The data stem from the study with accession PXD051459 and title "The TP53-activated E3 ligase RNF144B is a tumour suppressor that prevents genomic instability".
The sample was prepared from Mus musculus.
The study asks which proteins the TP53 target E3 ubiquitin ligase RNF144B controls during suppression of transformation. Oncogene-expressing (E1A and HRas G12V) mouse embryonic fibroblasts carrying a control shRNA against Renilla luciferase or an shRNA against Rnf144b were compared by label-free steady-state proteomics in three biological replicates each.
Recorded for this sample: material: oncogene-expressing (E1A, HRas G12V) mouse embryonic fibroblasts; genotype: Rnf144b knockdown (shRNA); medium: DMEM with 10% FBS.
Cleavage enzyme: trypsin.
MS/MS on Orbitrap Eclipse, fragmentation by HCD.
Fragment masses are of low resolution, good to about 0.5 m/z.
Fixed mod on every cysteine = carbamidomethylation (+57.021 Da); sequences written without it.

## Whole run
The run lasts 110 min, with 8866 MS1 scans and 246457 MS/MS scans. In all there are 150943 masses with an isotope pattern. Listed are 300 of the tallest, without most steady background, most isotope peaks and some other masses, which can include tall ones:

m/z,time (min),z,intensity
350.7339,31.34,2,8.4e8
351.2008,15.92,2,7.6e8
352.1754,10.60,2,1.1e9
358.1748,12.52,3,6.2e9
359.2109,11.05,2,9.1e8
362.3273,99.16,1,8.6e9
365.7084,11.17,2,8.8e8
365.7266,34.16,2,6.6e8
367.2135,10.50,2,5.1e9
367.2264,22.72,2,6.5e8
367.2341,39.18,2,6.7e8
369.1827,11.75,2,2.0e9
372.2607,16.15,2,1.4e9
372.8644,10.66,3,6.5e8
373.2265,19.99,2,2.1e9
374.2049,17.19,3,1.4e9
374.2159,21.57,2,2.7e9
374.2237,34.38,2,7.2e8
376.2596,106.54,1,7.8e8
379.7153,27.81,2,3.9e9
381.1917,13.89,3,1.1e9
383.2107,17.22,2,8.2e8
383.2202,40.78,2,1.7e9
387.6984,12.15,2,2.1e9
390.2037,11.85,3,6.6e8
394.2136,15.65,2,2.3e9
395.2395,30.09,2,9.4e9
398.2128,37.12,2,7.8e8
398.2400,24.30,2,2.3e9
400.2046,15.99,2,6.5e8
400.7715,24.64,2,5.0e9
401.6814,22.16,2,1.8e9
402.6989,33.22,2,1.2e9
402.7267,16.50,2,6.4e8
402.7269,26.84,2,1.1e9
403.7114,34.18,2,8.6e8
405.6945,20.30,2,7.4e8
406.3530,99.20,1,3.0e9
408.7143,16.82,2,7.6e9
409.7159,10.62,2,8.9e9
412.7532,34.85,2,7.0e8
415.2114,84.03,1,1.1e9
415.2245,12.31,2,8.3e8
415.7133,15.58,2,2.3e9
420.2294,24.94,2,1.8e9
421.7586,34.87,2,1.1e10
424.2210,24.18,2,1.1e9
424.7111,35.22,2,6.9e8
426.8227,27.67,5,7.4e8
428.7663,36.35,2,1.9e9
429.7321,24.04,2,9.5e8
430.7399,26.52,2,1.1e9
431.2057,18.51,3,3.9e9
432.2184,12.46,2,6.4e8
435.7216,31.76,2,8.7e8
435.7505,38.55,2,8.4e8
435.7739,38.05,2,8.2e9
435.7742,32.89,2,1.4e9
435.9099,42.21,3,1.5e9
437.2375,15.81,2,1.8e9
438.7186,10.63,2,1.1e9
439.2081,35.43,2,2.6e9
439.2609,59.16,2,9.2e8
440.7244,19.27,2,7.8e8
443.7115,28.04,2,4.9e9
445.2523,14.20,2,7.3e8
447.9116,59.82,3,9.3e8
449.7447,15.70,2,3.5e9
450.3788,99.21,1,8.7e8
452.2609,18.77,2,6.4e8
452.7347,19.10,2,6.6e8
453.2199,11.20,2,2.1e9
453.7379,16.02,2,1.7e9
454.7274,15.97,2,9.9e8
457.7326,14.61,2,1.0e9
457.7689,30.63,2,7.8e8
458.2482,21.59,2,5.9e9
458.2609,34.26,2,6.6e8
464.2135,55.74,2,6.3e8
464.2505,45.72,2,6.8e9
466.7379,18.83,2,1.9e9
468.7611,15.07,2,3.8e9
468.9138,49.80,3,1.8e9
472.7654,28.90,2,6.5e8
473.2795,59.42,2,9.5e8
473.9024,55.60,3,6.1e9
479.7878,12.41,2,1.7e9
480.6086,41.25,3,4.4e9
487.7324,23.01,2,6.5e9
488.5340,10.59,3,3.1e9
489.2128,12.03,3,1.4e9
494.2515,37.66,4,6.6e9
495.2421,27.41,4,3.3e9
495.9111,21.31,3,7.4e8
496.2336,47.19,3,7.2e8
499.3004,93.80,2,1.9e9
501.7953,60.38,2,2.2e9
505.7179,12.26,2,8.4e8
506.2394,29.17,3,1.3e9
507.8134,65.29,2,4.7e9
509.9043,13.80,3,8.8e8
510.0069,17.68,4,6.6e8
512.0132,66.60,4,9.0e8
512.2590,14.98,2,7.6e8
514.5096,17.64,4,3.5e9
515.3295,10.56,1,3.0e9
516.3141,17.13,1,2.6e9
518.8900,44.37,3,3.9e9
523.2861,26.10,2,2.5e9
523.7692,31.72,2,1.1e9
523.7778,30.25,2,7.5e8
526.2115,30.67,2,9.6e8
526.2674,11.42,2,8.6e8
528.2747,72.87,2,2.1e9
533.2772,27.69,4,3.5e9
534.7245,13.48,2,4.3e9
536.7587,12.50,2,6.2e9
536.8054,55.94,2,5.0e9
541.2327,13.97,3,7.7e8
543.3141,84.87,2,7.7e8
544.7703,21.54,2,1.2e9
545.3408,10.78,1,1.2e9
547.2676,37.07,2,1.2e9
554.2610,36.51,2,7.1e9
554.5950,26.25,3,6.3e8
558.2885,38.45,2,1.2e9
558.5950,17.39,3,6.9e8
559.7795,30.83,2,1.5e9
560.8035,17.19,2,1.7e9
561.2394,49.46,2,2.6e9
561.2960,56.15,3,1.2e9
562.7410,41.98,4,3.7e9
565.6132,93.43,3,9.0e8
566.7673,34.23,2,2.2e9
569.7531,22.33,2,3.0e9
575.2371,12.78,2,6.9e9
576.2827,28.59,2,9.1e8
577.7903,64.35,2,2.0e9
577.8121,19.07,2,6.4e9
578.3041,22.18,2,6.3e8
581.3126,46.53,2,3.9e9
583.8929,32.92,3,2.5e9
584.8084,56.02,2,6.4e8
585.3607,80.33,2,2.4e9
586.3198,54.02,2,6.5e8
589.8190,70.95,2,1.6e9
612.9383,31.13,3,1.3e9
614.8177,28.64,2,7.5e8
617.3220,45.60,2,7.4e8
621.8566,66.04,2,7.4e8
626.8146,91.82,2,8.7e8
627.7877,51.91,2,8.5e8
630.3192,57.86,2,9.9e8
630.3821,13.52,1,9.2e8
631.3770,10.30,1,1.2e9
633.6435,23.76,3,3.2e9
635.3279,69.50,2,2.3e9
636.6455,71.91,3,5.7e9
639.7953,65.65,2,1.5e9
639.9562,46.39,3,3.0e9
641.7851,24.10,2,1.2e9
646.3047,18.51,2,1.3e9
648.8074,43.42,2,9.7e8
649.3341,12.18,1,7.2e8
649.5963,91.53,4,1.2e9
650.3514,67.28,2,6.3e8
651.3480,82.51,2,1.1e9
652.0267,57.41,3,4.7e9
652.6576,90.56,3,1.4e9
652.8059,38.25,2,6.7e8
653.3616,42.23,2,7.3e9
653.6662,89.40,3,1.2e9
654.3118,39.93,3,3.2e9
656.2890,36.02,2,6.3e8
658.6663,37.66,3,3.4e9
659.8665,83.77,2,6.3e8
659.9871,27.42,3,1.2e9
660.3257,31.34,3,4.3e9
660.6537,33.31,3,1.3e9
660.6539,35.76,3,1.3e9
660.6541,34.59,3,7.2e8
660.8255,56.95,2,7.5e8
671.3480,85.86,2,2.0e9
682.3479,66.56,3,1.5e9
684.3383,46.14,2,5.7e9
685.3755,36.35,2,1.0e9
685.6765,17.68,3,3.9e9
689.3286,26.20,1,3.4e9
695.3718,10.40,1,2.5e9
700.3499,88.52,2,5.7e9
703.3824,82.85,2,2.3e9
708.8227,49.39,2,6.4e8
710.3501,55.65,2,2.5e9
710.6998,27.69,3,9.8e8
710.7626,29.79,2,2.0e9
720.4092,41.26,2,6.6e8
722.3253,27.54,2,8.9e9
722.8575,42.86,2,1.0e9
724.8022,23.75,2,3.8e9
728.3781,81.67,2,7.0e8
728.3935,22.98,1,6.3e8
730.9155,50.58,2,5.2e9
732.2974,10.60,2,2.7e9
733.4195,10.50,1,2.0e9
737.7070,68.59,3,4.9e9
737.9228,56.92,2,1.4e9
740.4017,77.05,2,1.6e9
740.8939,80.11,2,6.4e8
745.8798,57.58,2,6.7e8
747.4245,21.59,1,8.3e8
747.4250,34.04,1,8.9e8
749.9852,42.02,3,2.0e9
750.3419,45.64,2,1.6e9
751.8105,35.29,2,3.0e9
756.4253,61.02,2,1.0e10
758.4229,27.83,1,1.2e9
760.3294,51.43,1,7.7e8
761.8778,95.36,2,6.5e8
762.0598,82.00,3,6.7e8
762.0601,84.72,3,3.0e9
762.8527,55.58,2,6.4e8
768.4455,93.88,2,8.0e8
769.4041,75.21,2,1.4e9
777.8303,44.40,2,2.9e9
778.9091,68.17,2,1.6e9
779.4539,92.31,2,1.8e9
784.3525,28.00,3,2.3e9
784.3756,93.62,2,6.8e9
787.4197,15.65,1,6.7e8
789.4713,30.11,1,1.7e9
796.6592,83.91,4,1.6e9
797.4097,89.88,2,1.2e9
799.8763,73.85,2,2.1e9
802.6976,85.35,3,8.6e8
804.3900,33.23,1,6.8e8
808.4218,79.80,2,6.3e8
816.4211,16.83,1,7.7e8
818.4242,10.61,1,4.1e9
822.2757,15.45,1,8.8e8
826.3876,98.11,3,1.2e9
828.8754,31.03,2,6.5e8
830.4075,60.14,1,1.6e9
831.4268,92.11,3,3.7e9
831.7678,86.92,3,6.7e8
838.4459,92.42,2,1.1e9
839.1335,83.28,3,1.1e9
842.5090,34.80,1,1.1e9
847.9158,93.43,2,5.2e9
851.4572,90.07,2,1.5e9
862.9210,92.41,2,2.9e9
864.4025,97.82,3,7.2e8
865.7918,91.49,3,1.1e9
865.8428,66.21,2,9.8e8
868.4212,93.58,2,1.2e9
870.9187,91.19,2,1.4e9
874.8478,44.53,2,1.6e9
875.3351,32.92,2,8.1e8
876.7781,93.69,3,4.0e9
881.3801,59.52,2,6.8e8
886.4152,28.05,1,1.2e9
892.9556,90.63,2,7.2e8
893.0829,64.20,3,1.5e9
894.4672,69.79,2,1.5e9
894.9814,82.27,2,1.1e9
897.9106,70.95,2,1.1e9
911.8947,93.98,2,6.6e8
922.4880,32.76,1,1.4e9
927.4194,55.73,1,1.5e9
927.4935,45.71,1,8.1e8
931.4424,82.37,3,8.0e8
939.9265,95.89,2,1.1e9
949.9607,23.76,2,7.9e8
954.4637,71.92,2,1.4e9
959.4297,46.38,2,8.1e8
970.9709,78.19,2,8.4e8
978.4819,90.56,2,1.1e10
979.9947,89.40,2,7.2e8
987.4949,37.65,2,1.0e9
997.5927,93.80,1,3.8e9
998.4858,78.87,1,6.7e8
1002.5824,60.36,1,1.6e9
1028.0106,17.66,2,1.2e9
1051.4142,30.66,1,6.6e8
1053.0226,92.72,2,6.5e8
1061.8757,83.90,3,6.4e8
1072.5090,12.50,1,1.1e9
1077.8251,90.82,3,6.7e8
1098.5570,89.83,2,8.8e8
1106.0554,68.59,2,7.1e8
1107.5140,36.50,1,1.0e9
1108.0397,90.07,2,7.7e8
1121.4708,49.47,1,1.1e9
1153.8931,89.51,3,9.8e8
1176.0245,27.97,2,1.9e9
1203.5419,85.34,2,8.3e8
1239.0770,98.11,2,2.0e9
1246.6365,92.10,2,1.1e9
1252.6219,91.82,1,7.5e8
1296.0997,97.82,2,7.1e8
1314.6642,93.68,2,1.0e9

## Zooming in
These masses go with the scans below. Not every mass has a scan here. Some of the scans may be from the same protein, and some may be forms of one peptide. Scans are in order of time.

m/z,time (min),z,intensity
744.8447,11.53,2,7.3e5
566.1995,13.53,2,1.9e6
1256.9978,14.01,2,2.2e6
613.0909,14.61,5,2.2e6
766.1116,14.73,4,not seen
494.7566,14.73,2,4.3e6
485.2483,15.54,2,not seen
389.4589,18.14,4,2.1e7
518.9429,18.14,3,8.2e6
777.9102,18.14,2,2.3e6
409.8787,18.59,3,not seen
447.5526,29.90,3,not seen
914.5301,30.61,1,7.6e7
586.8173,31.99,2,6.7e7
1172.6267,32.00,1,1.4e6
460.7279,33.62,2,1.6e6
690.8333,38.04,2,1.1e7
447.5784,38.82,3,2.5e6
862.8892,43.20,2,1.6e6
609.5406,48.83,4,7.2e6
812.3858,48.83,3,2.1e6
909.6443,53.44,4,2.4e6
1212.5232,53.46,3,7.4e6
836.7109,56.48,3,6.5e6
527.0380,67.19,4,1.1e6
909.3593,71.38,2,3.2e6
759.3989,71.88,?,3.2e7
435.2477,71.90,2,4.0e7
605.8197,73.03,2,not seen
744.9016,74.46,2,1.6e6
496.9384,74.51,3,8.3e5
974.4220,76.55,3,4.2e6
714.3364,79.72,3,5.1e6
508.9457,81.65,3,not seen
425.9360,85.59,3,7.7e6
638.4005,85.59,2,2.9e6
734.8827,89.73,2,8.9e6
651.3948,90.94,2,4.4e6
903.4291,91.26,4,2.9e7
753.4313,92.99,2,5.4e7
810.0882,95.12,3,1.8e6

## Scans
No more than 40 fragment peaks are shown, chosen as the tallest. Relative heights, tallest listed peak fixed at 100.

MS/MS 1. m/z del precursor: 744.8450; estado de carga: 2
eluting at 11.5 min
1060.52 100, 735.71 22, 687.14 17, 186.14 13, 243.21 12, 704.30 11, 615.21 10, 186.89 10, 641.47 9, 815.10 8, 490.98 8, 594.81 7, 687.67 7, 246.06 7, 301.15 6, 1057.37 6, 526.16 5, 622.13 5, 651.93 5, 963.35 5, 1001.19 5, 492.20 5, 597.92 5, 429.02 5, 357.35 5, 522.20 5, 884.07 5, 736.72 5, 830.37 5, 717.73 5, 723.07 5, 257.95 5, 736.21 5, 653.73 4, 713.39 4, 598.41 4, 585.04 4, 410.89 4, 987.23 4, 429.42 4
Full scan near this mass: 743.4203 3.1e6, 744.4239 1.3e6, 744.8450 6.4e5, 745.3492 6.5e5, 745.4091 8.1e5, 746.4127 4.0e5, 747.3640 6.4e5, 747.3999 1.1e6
Best match: DAGGKPDQESEEVK (prob. 99%)
Assignments: 246.06 [y2], 301.15 [b4], 429.02 [b5], 526.16 [b6], 594.81 [y10 2+], 641.47 [b7], 651.93 [y12 2+], 687.14 [y13 2+], 735.71 [precursor-H2O 2+], 830.37 [y7-H2O], 963.35 [y8], 1060.52 [y9]

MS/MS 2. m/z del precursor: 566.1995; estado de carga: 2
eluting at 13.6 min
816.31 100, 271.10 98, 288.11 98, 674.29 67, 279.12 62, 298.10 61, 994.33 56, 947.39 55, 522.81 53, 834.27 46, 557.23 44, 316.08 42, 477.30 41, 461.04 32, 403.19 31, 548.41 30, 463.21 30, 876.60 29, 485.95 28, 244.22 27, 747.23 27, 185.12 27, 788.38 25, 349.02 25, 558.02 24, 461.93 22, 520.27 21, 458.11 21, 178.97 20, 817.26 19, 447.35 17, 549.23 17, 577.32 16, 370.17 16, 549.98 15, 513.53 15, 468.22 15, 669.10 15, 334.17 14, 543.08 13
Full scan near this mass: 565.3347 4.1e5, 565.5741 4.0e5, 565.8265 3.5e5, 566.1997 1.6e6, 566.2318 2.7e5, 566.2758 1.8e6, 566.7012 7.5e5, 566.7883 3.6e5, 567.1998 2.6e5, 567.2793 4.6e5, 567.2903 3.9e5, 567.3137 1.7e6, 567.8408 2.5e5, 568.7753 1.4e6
Best match: HCCPGGFHC (prob. 99%)
Assignments: 178.97 [y1], 298.10 [b2], 316.08 [y2], 458.11 [b3], 463.21 [y3], 477.30 [b8 2+], 520.27 [y4], 557.23 [precursor-H2O 2+], 577.32 [y5], 669.10 [b6], 674.29 [y6], 816.31 [b7], 817.26 [b7 isotope], 834.27 [y7], 994.33 [y8]

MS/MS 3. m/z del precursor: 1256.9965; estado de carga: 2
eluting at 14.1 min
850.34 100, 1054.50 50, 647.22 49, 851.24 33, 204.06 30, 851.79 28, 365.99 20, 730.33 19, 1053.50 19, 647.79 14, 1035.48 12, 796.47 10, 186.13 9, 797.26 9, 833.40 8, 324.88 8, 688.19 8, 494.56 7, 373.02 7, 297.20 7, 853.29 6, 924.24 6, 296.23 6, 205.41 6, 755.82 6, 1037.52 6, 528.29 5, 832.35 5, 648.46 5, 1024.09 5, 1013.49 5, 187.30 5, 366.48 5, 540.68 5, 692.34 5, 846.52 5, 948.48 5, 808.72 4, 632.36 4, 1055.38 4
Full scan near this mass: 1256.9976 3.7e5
Best match: unidentified

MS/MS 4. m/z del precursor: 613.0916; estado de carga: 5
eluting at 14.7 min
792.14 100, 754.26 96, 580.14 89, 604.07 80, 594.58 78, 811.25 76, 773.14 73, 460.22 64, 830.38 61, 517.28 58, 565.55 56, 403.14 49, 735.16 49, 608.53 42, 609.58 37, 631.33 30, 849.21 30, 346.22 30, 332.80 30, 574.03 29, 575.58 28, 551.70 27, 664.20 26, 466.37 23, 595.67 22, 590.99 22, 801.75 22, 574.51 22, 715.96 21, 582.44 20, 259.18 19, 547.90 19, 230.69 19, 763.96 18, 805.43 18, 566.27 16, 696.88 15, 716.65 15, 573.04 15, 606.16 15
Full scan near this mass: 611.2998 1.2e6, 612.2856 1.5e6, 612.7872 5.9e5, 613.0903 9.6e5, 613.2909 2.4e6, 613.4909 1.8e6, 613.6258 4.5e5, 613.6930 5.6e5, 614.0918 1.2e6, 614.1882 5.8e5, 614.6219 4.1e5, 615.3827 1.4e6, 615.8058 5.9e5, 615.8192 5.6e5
Best match: RAHTPTPGIYMGRPTHSGGGGGGGGGGGGGGGGGGR (prob. 90%)
Assignments: 230.69 [y6 2+], 259.18 [y7 2+], 332.80 [b6 2+], 346.22 [y4], 403.14 [y5], 460.22 [y6], 466.37 [b4 or b9 2+], 517.28 [y7], 547.90 [b10 2+], 573.04 [y18 2+], 574.03 [y8], 631.33 [y9], 664.20 [b6], 735.16 [b23 3+], 754.26 [b24 3+], 763.96 [y22 2+], 773.14 [b25 3+], 792.14 [b26 3+], 811.25 [b27 3+], 830.38 [b28 3+], 849.21 [b29 3+]

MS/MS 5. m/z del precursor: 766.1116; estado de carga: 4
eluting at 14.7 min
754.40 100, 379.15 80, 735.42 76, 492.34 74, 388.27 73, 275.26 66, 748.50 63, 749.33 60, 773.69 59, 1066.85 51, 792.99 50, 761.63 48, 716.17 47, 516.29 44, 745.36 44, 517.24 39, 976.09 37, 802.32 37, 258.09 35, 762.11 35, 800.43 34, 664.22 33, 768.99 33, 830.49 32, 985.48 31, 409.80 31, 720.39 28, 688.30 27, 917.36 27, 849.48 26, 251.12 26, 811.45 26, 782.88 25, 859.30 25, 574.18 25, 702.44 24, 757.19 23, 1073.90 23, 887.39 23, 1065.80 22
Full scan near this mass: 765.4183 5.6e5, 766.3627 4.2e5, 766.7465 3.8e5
Same neutral mass as scan 4, at another charge and at about the same time. Shared peaks include that scan's b6, b27 3+, b29 3+, y7 and y8.
Best match: RAHTPTPGIYMGRPTHSGGGGGGGGGGGGGGGGGGR (prob. 90%)
Assignments: 409.80 [b8 2+], 517.24 [y7], 574.18 [y8], 664.22 [b6], 688.30 [y10], 716.17 [b22 3+], 745.36 [y11], 761.63 [precursor-H2O 4+], 800.43 [b8-H2O or y30 3+], 802.32 [y12], 811.45 [b27 3+], 849.48 [b29 3+], 859.30 [y13], 887.39 [b16 2+ or b31 3+], 1065.80 [y27 2+], 1073.90 [b22 2+]

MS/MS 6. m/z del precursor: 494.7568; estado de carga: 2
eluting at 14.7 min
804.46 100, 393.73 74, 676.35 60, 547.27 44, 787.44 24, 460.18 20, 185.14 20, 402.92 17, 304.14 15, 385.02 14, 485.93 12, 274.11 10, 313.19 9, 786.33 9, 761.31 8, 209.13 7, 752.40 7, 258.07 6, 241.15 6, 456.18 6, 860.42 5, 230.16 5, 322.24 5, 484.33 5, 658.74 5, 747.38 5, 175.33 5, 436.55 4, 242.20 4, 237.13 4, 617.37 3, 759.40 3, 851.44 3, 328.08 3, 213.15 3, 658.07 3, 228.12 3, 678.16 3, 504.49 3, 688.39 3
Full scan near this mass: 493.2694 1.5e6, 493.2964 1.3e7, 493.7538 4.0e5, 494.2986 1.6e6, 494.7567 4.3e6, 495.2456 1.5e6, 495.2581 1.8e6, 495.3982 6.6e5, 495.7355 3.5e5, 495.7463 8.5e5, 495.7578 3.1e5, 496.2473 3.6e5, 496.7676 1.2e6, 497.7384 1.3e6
Best match: AIQESGVER (prob. 99%)
Assignments: 185.14 [b2], 274.11 [y5 2+], 304.14 [y2], 313.19 [b3], 393.73 [y7-H2O 2+], 402.92 [y7 2+], 460.18 [y4], 485.93 [precursor-H2O 2+], 547.27 [y5], 676.35 [y6], 786.33 [y7-H2O], 787.44 [y7-NH3], 804.46 [y7]

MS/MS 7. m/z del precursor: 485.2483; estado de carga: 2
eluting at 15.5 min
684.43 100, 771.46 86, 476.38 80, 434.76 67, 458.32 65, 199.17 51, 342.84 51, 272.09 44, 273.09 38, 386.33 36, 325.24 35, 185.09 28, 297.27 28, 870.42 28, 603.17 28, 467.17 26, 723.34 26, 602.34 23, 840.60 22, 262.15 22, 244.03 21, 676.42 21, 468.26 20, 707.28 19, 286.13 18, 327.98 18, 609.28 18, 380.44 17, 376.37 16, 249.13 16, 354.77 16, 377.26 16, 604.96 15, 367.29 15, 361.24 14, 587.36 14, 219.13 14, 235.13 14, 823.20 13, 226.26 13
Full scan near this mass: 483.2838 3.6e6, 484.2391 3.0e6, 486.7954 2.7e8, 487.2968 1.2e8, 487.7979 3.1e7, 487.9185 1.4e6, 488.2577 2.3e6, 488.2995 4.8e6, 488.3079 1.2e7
Best match: TPSPEPVDK (prob. 99%)
Assignments: 199.17 [b2], 262.15 [y2], 286.13 [b3], 342.84 [y6 2+], 361.24 [y3], 386.33 [y7 2+], 434.76 [y8 2+], 458.32 [y4], 476.38 [precursor-H2O 2+], 587.36 [y5], 609.28 [b6], 684.43 [y6], 771.46 [y7]

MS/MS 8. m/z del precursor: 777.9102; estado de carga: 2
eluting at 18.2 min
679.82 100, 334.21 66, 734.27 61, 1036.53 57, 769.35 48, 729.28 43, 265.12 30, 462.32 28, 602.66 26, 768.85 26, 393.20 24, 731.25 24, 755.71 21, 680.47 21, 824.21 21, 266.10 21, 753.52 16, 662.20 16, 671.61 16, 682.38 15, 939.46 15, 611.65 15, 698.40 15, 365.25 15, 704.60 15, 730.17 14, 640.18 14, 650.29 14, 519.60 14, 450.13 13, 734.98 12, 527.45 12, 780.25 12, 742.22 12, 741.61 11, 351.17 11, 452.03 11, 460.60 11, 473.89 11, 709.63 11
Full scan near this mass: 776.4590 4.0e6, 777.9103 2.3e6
Best match: PVHQGPDAAVTGHIR (prob. 99%)
Assignments: 334.21 [b3], 462.32 [b4], 611.65 [y12 2+], 679.82 [y13 2+], 682.38 [y6], 729.28 [y14 2+], 731.25 [b7], 753.52 [y7], 769.35 [precursor-H2O 2+], 824.21 [y8], 939.46 [y9], 1036.53 [y10]

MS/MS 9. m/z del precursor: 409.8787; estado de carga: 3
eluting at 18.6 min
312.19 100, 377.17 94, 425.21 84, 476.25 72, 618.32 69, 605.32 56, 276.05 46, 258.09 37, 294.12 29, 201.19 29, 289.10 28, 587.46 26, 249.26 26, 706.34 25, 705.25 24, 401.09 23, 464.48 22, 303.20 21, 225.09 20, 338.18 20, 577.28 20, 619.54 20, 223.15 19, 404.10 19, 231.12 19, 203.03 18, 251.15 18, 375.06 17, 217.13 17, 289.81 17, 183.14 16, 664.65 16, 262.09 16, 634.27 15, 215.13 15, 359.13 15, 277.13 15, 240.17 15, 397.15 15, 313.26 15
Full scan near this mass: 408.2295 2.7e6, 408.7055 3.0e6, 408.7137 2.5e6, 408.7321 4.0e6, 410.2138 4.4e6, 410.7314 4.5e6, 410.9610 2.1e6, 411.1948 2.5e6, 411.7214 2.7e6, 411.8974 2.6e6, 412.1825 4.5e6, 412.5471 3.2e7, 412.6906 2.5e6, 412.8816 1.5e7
Best match: SSHLPTEVTEK (prob. 99%)
Assignments: 258.09 [y2-H2O], 262.09 [b5 2+], 276.05 [y2], 294.12 [b3-H2O or y5-H2O 2+], 303.20 [y5 2+ or b6-H2O 2+], 312.19 [b6 2+ or b3], 359.13 [y3-H2O], 377.17 [y3], 397.15 [a4], 404.10 [precursor-H2O 3+], 425.21 [b4], 476.25 [y4], 605.32 [y5], 706.34 [y6]

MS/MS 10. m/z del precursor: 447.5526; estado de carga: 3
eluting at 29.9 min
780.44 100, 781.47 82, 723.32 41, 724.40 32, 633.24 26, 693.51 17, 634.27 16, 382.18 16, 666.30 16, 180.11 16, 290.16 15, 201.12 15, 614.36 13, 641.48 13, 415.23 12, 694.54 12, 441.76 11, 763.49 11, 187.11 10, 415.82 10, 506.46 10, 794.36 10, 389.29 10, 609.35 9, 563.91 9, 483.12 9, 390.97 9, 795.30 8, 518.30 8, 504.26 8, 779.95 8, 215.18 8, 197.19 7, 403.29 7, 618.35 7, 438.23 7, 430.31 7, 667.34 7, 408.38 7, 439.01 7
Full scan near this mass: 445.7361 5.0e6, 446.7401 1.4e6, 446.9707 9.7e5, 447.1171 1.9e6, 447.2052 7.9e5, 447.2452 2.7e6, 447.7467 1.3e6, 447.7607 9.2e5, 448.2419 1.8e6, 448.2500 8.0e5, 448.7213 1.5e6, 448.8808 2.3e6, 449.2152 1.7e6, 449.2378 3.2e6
Best match: LTDEGAIHVN[Deamidated]DR (prob. 85%)
Assignments: 187.11 [a2], 197.19 [b2-H2O], 215.18 [b2], 290.16 [y2], 504.26 [y4], 506.46 [y9 2+], 563.91 [y10 2+], 614.36 [y11 2+], 641.48 [y5]

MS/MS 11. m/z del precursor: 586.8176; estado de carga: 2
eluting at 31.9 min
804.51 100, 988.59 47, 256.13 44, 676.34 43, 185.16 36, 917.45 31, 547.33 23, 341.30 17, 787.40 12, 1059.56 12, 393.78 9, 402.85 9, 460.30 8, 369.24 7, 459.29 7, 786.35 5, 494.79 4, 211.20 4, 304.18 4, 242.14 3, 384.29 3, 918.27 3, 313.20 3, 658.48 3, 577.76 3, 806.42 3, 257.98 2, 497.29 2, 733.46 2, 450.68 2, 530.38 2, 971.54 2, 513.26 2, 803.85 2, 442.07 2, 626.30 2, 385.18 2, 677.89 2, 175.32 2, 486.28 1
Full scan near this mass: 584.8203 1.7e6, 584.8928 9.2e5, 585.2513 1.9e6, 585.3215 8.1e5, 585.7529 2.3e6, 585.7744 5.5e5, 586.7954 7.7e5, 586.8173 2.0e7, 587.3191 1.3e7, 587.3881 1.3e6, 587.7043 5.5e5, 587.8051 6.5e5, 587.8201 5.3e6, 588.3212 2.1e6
Compared with scan 6, the neutral mass is about 184.12 Da heavier. Recurring here: scan 6's y2, y4, y5, y6, y7 and y7 2+. Moved by the same mass: that scan's b2 to 369.24 (b4 here), b3 to 497.29 (b5 here).
Best match: LAAIQESGVER (prob. 99%)
Assignments: 185.16 [b2], 256.13 [b3], 304.18 [y2], 341.30 [a4], 369.24 [b4], 393.78 [y7-H2O 2+], 402.85 [y7 2+], 459.29 [y8 2+], 460.30 [y4], 494.79 [y9 2+], 497.29 [b5], 547.33 [y5], 577.76 [precursor-H2O 2+], 626.30 [b6], 676.34 [y6], 786.35 [y7-H2O], 787.40 [y7-NH3], 804.51 [y7], 917.45 [y8], 918.27 [y8 isotope], 971.54 [y9-NH3], 988.59 [y9], 1059.56 [y10]

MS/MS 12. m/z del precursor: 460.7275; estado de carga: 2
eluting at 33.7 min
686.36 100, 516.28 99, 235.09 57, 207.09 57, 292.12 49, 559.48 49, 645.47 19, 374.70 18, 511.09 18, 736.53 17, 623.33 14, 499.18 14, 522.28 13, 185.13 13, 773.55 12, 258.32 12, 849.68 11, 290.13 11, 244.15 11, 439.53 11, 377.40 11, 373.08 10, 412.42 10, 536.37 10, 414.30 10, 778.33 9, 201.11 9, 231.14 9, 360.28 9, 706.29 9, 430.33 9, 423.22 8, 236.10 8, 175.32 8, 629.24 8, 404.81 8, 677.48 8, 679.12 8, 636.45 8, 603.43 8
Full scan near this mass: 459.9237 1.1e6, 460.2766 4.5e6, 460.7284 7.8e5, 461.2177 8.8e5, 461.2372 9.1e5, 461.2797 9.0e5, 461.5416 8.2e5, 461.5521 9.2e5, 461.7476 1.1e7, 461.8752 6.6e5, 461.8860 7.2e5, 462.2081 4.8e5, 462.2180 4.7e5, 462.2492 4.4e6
Best match: AYGLPEDR (prob. 99%)
Assignments: 207.09 [a2], 235.09 [b2], 290.13 [y2], 292.12 [b3], 499.18 [y4-NH3], 516.28 [y4], 603.43 [a6], 629.24 [y5], 686.36 [y6]

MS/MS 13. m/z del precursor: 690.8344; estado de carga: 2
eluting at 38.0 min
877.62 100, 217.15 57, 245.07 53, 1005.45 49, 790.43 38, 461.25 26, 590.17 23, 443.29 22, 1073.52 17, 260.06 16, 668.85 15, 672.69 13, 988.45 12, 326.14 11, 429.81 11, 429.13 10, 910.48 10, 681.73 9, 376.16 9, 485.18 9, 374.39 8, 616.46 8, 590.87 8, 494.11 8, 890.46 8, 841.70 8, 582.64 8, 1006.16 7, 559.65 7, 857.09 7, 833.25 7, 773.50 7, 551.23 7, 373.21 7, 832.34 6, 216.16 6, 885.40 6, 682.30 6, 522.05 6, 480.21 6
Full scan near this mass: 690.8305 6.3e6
Best match: MLMQSTVESAQR (prob. 99%)
Assignments: 217.15 [a2], 245.07 [b2], 374.39 [y3], 376.16 [b3], 443.29 [y4-H2O], 461.25 [y4], 590.17 [y5], 616.46 [y11-H2O 2+], 681.73 [precursor-H2O 2+], 790.43 [y7], 877.62 [y8], 988.45 [y9-NH3], 1005.45 [y9]

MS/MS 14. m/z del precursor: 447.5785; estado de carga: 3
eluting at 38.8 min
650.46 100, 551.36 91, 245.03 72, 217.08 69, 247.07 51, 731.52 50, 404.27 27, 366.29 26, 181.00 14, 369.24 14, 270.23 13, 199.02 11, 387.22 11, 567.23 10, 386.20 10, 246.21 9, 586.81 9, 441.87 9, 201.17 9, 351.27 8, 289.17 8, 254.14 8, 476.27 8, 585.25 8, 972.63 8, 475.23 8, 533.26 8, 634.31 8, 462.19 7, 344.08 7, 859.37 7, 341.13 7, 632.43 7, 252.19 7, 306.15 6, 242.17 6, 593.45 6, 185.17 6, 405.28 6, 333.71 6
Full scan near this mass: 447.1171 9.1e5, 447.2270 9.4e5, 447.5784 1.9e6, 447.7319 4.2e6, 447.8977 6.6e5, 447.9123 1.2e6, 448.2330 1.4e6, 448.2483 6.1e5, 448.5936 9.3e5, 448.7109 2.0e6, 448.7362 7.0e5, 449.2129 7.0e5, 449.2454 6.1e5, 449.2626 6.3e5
Best match: PATVLKPGDWEK (prob. 99%)
Assignments: 242.17 [a3], 252.19 [b3-H2O], 270.23 [b3], 289.17 [y4 2+], 306.15 [b6 2+], 351.27 [b4-H2O], 366.29 [y6 2+], 369.24 [b4], 441.87 [precursor-H2O 3+], 462.19 [y3], 533.26 [b10 2+], 586.81 [y10 2+], 593.45 [b6-NH3], 634.31 [y5], 731.52 [y6], 859.37 [y7], 972.63 [y8]

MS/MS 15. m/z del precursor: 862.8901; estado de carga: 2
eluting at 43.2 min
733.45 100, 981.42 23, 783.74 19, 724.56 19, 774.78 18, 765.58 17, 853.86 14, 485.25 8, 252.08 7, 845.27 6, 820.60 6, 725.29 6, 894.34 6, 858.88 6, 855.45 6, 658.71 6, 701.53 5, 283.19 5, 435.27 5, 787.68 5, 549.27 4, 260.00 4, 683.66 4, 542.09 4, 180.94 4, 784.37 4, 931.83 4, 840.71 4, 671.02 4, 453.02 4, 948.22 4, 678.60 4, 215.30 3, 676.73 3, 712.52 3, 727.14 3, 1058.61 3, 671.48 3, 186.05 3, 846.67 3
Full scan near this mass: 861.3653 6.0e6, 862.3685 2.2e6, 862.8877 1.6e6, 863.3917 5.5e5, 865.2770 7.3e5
Best match: SATPANSDSESENFLR (prob. 99%)
Assignments: 260.00 [b3], 435.27 [y3], 542.09 [b6], 549.27 [y4], 724.56 [y13-H2O 2+], 727.14 [b8-NH3], 733.45 [y13 2+], 765.58 [y6], 774.78 [y14-H2O 2+], 783.74 [y14 2+], 853.86 [precursor-H2O 2+], 894.34 [y7], 981.42 [y8]

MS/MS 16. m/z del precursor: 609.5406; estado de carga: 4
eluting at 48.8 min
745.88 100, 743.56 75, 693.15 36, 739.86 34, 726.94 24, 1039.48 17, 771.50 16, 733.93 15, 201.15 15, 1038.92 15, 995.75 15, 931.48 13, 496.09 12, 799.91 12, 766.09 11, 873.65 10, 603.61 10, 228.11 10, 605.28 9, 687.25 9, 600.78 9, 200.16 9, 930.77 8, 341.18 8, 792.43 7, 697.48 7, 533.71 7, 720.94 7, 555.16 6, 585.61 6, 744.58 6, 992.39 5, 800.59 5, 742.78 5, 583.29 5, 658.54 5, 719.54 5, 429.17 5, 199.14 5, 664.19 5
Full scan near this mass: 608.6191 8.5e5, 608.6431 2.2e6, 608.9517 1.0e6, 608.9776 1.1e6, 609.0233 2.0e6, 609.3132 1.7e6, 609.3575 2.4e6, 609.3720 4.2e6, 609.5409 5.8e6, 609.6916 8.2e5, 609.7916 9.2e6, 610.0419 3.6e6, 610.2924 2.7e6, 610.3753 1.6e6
Best match: SLGTSEDSQHFTCTIWRPQGK (prob. 99%)
Assignments: 201.15 [b2], 341.18 [b4-H2O], 429.17 [y4], 605.28 [precursor-H2O 4+], 693.15 [y17 3+], 697.48 [y11 2+], 726.94 [y18 3+], 739.86 [y19-H2O 3+], 745.88 [y19 3+], 766.09 [y12 2+], 771.50 [y6], 873.65 [y14 2+], 930.77 [y15 2+], 995.75 [y16 2+], 1039.48 [y17 2+]

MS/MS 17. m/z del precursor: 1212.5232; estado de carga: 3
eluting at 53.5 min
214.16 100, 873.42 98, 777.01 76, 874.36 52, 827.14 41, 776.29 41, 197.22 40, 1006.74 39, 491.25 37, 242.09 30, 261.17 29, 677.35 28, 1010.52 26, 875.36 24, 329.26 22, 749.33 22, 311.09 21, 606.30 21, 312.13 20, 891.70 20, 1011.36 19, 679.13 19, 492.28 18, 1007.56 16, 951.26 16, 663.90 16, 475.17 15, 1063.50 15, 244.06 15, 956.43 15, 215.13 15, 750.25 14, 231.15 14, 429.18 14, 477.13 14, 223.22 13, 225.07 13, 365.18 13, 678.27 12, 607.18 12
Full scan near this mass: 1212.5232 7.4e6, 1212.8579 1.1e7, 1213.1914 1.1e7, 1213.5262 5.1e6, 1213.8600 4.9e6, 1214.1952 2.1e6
Best match: QISYNCSDLDQSNVTEETPEGEEHPVADTENK (prob. 90%)
Assignments: 214.16 [a2], 225.07 [b2-NH3], 242.09 [b2], 244.06 [y2-NH3], 261.17 [y2], 329.26 [b3], 475.17 [b4-NH3], 491.25 [y4], 606.30 [y5 or b5], 677.35 [y6], 678.27 [y6 isotope], 749.33 [b6-NH3], 776.29 [y7], 827.14 [y15 2+], 873.42 [y8], 874.36 [y8 isotope], 891.70 [y16 2+], 1006.74 [y18 2+], 1010.52 [y9], 1011.36 [y9 isotope], 1063.50 [b9-H2O]

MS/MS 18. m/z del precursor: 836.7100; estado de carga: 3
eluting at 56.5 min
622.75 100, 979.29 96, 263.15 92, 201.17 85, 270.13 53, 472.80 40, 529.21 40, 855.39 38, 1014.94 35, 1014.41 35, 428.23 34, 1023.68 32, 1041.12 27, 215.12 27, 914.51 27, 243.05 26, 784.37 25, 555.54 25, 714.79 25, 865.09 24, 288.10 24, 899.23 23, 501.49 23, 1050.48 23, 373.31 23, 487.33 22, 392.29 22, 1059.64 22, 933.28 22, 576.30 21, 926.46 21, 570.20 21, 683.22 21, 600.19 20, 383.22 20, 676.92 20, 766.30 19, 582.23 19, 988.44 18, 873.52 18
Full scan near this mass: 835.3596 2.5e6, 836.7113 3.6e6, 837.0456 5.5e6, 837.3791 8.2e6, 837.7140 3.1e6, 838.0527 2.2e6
Best match: ISSIQATTAAGSGHPTSCCSAAEIM (prob. 90%)
Assignments: 201.17 [b2], 263.15 [y2], 270.13 [b3-H2O], 288.10 [b3], 373.31 [a4], 383.22 [b4-H2O], 392.29 [y3], 472.80 [b10 2+], 529.21 [b5], 582.23 [b6-H2O], 600.19 [b6], 683.22 [b7-H2O], 784.37 [b17 2+ or b8-H2O], 855.39 [b18-H2O 2+ or b9-H2O], 873.52 [b9], 926.46 [b10-H2O], 988.44 [b20 2+], 1014.41 [b21-H2O 2+], 1023.68 [b21 2+]

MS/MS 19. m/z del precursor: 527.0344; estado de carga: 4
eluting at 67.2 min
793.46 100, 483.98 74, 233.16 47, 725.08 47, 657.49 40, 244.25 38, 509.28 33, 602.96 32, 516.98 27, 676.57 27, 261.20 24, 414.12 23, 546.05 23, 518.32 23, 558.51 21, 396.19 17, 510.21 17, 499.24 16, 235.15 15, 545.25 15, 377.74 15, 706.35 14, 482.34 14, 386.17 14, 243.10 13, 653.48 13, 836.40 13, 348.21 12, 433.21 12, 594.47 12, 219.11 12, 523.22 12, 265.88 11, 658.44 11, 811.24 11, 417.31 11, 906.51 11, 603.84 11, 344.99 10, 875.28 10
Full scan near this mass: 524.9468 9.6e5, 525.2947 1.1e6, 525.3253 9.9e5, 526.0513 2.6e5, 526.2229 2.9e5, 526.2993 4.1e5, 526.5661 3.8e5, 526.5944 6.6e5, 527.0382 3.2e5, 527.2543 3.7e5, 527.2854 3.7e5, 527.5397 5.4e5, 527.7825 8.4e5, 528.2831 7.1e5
Best match: IPHPLVPFDGPGLELHRPN (prob. 90%)
Assignments: 348.21 [b3], 377.74 [b7 2+], 386.17 [y3], 417.31 [a4], 483.98 [y13 3+], 509.28 [b9 2+], 516.98 [y9 2+ or y14 3+], 523.22 [y4], 545.25 [y10 2+], 558.51 [b5], 602.96 [y11 2+], 657.49 [b6], 658.44 [b6 isotope], 676.57 [y12 2+], 725.08 [y13 2+]

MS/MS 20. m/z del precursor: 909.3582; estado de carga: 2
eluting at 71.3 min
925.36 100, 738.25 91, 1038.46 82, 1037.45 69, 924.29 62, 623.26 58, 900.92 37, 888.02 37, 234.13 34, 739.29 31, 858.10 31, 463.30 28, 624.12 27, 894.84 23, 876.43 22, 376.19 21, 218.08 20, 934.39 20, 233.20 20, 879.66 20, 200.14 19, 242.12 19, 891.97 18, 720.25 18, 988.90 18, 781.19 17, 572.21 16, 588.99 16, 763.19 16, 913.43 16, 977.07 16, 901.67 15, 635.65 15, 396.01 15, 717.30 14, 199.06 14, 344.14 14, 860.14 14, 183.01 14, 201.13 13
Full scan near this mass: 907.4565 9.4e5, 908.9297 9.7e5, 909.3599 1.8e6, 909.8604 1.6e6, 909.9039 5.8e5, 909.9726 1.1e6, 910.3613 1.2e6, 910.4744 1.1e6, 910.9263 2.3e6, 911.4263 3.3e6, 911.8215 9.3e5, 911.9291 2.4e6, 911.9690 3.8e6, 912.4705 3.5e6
Best match: GTGCEFELWDCGGDSK (prob. 90%)
Assignments: 199.06 [b3-NH3], 234.13 [y2], 376.19 [b4], 463.30 [y5], 623.26 [y6], 624.12 [y6 isotope], 720.25 [y7-H2O], 738.25 [y7], 739.29 [y7 isotope], 763.19 [b7-H2O], 781.19 [b7], 876.43 [b8-H2O], 924.29 [y8], 1037.45 [y9]

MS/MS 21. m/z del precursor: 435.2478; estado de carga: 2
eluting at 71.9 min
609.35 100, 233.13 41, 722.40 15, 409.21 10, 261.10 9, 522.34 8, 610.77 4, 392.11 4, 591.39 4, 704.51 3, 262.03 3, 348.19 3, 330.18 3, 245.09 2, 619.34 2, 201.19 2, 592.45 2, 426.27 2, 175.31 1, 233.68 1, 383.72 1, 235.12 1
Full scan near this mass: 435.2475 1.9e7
Best match: FISIFSR (prob. 35%) or FIISFSR (prob. 35%)
These differ by one swap of neighbours.
Assignments (first sequence): 233.13 [a2], 245.09 [y2-NH3], 261.10 [b2], 330.18 [b3-H2O], 348.19 [b3], 392.11 [y3-NH3], 409.21 [y3], 522.34 [y4], 609.35 [y5], 704.51 [y6-H2O], 722.40 [y6]

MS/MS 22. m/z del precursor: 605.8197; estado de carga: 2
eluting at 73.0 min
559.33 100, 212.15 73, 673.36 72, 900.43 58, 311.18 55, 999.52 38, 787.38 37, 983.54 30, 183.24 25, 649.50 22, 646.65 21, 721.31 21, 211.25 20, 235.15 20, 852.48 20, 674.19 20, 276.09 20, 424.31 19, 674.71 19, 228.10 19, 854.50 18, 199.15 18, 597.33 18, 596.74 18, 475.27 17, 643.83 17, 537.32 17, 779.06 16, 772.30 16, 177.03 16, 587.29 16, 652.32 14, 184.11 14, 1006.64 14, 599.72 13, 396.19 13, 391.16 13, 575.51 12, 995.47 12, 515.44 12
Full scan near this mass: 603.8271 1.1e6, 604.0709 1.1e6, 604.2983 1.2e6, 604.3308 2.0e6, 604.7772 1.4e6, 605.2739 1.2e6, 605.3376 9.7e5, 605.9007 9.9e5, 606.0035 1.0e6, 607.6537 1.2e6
Best match: PNVLLDPADEK (prob. 99%)
Assignments: 212.15 [b2], 276.09 [y2], 311.18 [b3], 391.16 [y3], 396.19 [a4], 424.31 [b4], 537.32 [b5], 559.33 [y5], 596.74 [precursor-H2O 2+], 652.32 [b6], 787.38 [y7], 900.43 [y8], 999.52 [y9]

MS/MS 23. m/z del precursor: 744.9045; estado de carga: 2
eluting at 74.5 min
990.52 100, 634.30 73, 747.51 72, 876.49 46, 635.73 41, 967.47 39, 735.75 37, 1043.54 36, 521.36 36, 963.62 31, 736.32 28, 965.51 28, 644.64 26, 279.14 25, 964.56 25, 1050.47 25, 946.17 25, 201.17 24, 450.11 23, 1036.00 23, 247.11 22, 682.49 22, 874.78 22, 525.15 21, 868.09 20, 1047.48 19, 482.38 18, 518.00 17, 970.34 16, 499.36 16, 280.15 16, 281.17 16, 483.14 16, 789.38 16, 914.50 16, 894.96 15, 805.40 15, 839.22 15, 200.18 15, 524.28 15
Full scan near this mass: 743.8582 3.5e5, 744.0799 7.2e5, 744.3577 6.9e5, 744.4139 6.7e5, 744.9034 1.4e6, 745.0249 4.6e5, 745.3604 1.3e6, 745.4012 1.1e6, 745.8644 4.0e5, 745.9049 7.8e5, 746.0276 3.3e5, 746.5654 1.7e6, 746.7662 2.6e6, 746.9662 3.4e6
Best match: SLQGLNEILASSTR (prob. 99%)
Assignments: 201.17 [b2], 450.11 [y4], 482.38 [b5-NH3], 499.36 [b5], 521.36 [y5], 634.30 [y6], 735.75 [precursor-H2O 2+], 747.51 [y7], 876.49 [y8], 990.52 [y9]

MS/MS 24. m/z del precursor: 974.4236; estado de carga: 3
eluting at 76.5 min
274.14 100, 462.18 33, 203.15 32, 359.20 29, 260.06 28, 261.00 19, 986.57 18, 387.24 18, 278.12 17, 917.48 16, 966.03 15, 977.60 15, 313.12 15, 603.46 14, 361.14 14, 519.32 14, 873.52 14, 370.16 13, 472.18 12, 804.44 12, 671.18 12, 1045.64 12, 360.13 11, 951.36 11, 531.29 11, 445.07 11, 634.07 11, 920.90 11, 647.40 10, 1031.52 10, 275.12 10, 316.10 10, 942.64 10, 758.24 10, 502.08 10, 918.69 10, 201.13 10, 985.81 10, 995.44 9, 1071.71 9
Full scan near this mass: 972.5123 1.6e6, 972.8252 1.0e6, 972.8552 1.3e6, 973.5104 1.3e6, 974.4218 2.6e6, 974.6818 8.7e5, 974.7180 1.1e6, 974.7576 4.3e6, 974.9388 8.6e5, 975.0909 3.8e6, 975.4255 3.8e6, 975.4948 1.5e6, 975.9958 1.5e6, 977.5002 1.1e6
Best match: MAAISESNINLCGSHCGVSIGEDGPSQM (prob. 90%)
Assignments: 203.15 [b2], 274.14 [b3], 278.12 [y2], 387.24 [b4], 462.18 [y4], 519.32 [y5], 603.46 [b6], 804.44 [b8], 873.52 [b16 2+], 917.48 [b9], 942.64 [b18-H2O 2+], 951.36 [b18 2+], 1031.52 [b10]

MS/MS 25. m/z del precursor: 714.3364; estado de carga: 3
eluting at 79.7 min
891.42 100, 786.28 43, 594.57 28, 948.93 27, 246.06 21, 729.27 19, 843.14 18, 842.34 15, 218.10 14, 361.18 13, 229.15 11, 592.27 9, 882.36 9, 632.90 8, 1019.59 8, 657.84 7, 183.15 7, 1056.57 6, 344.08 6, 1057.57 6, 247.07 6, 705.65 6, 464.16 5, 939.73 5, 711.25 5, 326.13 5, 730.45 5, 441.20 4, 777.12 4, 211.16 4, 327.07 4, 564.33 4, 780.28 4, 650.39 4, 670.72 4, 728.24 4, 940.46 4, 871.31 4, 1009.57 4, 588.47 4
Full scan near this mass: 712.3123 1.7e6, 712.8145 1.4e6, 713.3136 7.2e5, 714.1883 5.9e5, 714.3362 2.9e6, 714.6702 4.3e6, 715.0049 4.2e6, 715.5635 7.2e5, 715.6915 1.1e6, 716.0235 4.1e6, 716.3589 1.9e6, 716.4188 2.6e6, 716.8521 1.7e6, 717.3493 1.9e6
Best match: NMDPLN[Deamidated]DNVATLLHQSSDR (prob. 65%) or NMDPLNDN[Deamidated]VATLLHQSSDR (prob. 20%)
These differ only in where the modification sits.
Assignments (first sequence): 218.10 [a2], 246.06 [b2], 344.08 [b3-NH3], 361.18 [b3], 441.20 [b4-NH3], 464.16 [y4], 564.33 [y10 2+], 592.27 [y5], 594.57 [y16 3+], 632.90 [y17 3+], 650.39 [b12 2+], 711.25 [y6-H2O], 728.24 [y13 2+], 729.27 [y6], 730.45 [y6 isotope], 786.28 [y14 2+], 842.34 [y7], 891.42 [y16 2+], 948.93 [y17 2+], 1056.57 [y9]

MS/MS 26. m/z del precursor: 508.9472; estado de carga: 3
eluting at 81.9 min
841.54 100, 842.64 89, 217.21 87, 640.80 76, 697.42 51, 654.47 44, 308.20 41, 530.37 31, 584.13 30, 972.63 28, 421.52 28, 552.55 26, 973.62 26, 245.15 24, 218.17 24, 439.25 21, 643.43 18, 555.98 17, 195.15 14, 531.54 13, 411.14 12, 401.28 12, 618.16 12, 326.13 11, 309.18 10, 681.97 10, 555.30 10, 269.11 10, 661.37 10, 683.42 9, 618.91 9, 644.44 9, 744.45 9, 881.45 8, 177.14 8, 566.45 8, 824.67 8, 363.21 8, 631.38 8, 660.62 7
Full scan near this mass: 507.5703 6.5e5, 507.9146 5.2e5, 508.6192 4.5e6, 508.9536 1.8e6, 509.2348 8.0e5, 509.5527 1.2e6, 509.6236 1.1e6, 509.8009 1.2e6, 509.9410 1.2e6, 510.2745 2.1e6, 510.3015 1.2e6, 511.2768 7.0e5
Best match: not identified

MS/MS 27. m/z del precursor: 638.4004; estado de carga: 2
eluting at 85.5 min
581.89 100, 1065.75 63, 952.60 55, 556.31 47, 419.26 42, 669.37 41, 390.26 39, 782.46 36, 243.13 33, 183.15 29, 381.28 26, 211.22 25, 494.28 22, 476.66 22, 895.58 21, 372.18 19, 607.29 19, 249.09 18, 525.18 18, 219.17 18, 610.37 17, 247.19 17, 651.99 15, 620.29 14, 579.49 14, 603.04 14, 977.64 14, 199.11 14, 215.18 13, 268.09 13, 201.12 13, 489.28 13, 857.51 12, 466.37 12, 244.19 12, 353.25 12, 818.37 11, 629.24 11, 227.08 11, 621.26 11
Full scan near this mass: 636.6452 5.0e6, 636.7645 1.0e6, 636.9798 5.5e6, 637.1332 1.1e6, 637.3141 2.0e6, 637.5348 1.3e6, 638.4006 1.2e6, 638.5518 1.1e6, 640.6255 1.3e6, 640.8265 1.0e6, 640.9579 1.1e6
Best match: LPLGLLLHPFR (prob. 99%)
Assignments: 183.15 [a2], 211.22 [b2], 353.25 [a4], 381.28 [b4], 419.26 [y3], 466.37 [a5], 494.28 [b5], 556.31 [y4], 579.49 [a6], 581.89 [y10 2+], 629.24 [precursor-H2O 2+], 669.37 [y5], 782.46 [y6], 857.51 [b8], 895.58 [y7], 952.60 [y8], 1065.75 [y9]

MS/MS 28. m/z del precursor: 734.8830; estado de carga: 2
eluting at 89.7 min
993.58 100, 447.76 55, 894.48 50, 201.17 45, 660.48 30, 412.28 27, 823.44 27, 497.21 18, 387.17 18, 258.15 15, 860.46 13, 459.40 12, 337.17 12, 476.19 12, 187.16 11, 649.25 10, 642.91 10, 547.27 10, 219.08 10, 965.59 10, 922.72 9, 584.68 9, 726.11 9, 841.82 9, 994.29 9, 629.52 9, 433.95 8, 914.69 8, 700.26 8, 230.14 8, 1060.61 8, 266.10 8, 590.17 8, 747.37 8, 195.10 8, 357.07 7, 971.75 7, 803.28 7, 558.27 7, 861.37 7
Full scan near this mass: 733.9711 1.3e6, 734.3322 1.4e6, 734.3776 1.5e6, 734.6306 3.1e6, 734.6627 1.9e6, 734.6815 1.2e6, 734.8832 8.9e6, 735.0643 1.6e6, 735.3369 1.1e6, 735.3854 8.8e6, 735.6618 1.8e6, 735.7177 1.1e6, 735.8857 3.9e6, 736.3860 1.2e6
Best match: GHAAPILYAVWAEA (prob. 99%)
Assignments: 195.10 [b2], 201.17 [y2-H2O], 219.08 [y2], 266.10 [b3], 337.17 [b4], 412.28 [b8 2+], 447.76 [b9 2+], 476.19 [y4], 547.27 [b6], 558.27 [y5-NH3], 590.17 [b11 2+], 660.48 [b7], 726.11 [precursor-H2O 2+], 823.44 [b8], 894.48 [b9], 965.59 [a10], 993.58 [b10]

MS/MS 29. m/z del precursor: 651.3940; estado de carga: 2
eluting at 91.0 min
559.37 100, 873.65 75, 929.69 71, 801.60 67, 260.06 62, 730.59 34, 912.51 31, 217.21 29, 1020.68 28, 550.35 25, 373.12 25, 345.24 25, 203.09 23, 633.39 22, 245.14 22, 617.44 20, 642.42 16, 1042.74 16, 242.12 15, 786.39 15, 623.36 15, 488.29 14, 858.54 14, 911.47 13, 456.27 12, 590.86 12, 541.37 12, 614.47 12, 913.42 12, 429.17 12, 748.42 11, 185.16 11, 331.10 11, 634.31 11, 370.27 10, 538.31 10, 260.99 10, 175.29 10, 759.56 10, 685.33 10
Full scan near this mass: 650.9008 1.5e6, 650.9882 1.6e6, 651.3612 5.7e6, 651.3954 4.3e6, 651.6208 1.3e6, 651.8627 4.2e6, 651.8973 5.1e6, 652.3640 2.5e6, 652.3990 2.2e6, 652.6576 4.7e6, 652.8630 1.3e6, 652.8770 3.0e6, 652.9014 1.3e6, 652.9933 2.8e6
Best match: LAPFSTALQLLK (prob. 99%)
Assignments: 185.16 [b2], 260.06 [y2], 429.17 [b4], 488.29 [a5], 559.37 [y10 2+], 614.47 [y5], 617.44 [b6], 642.42 [precursor-H2O 2+], 685.33 [y6], 786.39 [y7], 801.60 [b8], 873.65 [y8], 911.47 [b9-H2O], 912.51 [b9-NH3], 913.42 [b9-NH3 isotope], 929.69 [b9], 1020.68 [y9], 1042.74 [b10]

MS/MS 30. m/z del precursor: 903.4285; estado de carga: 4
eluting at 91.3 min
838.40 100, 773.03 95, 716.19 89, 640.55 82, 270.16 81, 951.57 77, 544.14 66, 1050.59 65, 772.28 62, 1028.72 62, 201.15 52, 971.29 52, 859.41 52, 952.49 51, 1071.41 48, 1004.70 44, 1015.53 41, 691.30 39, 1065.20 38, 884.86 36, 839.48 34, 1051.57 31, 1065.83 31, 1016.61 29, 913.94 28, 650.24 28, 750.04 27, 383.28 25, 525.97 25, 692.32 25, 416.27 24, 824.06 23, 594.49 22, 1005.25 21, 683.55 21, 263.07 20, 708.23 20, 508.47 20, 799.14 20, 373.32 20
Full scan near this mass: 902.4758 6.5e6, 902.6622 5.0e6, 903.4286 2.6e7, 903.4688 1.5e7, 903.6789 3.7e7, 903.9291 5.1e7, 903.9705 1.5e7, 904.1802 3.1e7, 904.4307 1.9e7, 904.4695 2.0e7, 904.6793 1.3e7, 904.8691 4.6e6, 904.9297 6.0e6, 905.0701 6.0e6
Best match: ISSIQATTAAGSGHPTSCCSAAEIMAVLFFHTMR (prob. 90%)
Assignments: 201.15 [b2], 270.16 [b3-H2O], 373.32 [a4], 383.28 [b4-H2O], 525.97 [y8 2+], 544.14 [y4], 683.55 [y11 2+], 691.30 [y5], 838.40 [y6], 839.48 [y6 isotope], 951.57 [y7], 952.49 [y7 isotope], 1004.70 [y28 3+], 1050.59 [y8], 1051.57 [y8 isotope], 1065.83 [y18 2+]

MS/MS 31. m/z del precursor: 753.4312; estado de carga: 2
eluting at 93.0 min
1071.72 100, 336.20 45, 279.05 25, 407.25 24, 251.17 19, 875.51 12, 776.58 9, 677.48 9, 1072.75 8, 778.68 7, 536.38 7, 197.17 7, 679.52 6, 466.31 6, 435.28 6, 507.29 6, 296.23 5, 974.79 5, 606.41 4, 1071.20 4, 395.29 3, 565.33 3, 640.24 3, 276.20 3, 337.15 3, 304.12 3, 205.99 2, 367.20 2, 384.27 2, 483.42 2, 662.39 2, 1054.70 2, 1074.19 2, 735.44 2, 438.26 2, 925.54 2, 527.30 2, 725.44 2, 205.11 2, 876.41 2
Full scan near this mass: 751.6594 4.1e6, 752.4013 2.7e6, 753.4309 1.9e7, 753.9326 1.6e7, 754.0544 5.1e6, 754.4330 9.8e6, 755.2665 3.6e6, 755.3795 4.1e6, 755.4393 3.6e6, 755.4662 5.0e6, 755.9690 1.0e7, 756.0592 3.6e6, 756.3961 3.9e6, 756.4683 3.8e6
Best match: MFGVPVVVAVNVFK (prob. 99%)
Assignments: 251.17 [a2], 276.20 [y2-H2O], 279.05 [b2], 336.20 [b3], 407.25 [a4], 435.28 [b4], 507.29 [y4], 536.38 [y10 2+], 606.41 [y5], 677.48 [y6], 776.58 [y7], 875.51 [y8], 876.41 [y8 isotope], 974.79 [y9], 1054.70 [y10-NH3], 1071.72 [y10], 1072.75 [y10 isotope]

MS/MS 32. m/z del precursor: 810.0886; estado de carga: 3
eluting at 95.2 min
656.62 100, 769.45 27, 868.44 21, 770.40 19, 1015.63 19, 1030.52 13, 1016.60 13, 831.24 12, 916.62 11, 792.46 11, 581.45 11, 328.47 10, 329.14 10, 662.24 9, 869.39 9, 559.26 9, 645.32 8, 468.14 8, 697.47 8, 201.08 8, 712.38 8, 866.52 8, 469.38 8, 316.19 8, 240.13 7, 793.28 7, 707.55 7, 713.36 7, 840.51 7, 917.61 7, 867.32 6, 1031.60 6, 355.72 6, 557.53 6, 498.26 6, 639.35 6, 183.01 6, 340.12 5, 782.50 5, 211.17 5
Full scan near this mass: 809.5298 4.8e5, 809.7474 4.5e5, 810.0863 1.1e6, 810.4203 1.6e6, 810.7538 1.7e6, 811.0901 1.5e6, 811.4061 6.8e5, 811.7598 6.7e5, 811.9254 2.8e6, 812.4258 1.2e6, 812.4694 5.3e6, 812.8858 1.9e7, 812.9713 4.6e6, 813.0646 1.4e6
Best match: PLEQLMGVFPAASGNFLPPTWR (prob. 99%)
Assignments: 211.17 [b2], 329.14 [y5 2+], 340.12 [b3], 468.14 [b4], 559.26 [y4], 581.45 [b5], 639.35 [y5-NH3], 656.62 [b19 3+ or y5], 707.55 [y13 2+], 712.38 [b6], 769.45 [y6 or b7], 840.51 [a8], 868.44 [b8], 869.39 [b8 isotope], 916.62 [y7], 917.61 [y7 isotope], 1015.63 [b9], 1016.60 [b9 isotope], 1030.52 [y8], 1031.60 [y8 isotope]

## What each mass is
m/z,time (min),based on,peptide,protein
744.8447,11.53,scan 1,DAGGKPDQESEEVK,Phf3
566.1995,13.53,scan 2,HCCPGGFHC,Grn
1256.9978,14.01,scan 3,unlabelled,-
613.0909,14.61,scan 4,RAHTPTPGIYMGRPTHSGGGGGGGGGGGGGGGGGGR,a variant or close relative of Tra2a
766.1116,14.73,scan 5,RAHTPTPGIYMGRPTHSGGGGGGGGGGGGGGGGGGR,a variant or close relative of Tra2a
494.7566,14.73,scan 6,AIQESGVER,Psmb6
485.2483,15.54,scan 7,TPSPEPVDK,Nisch
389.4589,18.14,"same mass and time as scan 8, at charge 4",PVHQGPDAAVTGHIR,Copb1
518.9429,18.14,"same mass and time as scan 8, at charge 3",PVHQGPDAAVTGHIR,Copb1
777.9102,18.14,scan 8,PVHQGPDAAVTGHIR,Copb1
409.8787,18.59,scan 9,SSHLPTEVTEK,Map1b
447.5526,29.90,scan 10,LTDEGAIHVN[Deamidated]DR,Sec24b
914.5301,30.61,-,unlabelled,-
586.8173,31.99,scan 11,LAAIQESGVER,Psmb6
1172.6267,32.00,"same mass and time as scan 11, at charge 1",LAAIQESGVER,Psmb6
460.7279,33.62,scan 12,AYGLPEDR,Atm
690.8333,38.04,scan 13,MLMQSTVESAQR,Mthfd1
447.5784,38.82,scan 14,PATVLKPGDWEK,Xrn2
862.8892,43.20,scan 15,SATPANSDSESENFLR,Atm
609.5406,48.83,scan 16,SLGTSEDSQHFTCTIWRPQGK,Mydgf
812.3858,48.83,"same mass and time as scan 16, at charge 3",SLGTSEDSQHFTCTIWRPQGK,Mydgf
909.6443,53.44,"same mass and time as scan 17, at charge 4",QISYNCSDLDQSNVTEETPEGEEHPVADTENK,Serbp1
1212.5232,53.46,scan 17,QISYNCSDLDQSNVTEETPEGEEHPVADTENK,Serbp1
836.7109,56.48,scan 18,ISSIQATTAAGSGHPTSCCSAAEIM,Tkt
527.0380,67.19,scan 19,IPHPLVPFDGPGLELHRPN,Phf3
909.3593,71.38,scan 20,GTGCEFELWDCGGDSK,Ift22
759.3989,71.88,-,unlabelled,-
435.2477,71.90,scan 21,FISIFSR (only a guess),-
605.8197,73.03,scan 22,PNVLLDPADEK,Paf1
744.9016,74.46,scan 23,SLQGLNEILASSTR,Dnajc2
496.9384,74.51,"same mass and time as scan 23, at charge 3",SLQGLNEILASSTR,Dnajc2
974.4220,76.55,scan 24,MAAISESNINLCGSHCGVSIGEDGPSQM,Tkt
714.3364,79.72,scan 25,NMDPLN[Deamidated]DNVATLLHQSSDR (site uncertain),Myh10
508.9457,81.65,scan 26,unlabelled,-
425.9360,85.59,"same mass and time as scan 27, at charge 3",LPLGLLLHPFR,Sec24b
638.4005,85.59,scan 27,LPLGLLLHPFR,Sec24b
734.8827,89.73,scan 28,GHAAPILYAVWAEA,Tkt
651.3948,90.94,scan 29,LAPFSTALQLLK,Aimp2
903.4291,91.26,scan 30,ISSIQATTAAGSGHPTSCCSAAEIMAVLFFHTMR,Tkt
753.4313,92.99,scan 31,MFGVPVVVAVNVFK,Mthfd1
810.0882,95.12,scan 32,PLEQLMGVFPAASGNFLPPTWR,Xrn2

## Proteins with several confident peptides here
- Scans 1 and 19: 2 peptides of PHD finger protein 3 (Phf3, B2RQG2). These scans cover residues 310-323 and 1301-1319 of its 2025 residues.
- Scans 6 and 11: 2 peptides of Proteasome subunit beta type-6 (Psmb6, Q60692). These scans cover residues 209-219 of its 238 residues.
- Scans 10 and 27: 2 peptides of SEC24 homolog B, COPII coat complex component (Sec24b, Q80ZX0). These scans cover residues 562-572 and 1110-1121 of its 1251 residues.
- Scans 12 and 15: 2 peptides of Serine-protein kinase ATM (Atm, Q62388). These scans cover residues 1705-1712 and 1889-1904 of its 3066 residues.
- Scans 13 and 31: 2 peptides of C-1-tetrahydrofolate synthase, cytoplasmic (Mthfd1, Q922D8). These scans cover residues 282-293 and 747-760 of its 935 residues.
- Scans 14 and 32: 2 peptides of 5'-3' exoribonuclease 2 (Xrn2, Q9DBR1). These scans cover residues 594-615 and 777-788 of its 951 residues.
- Scans 18, 24, 28 and 30: 4 peptides of Transketolase (Tkt, P40142). These scans cover residues 24-57, 76-89 and 402-429 of its 623 residues.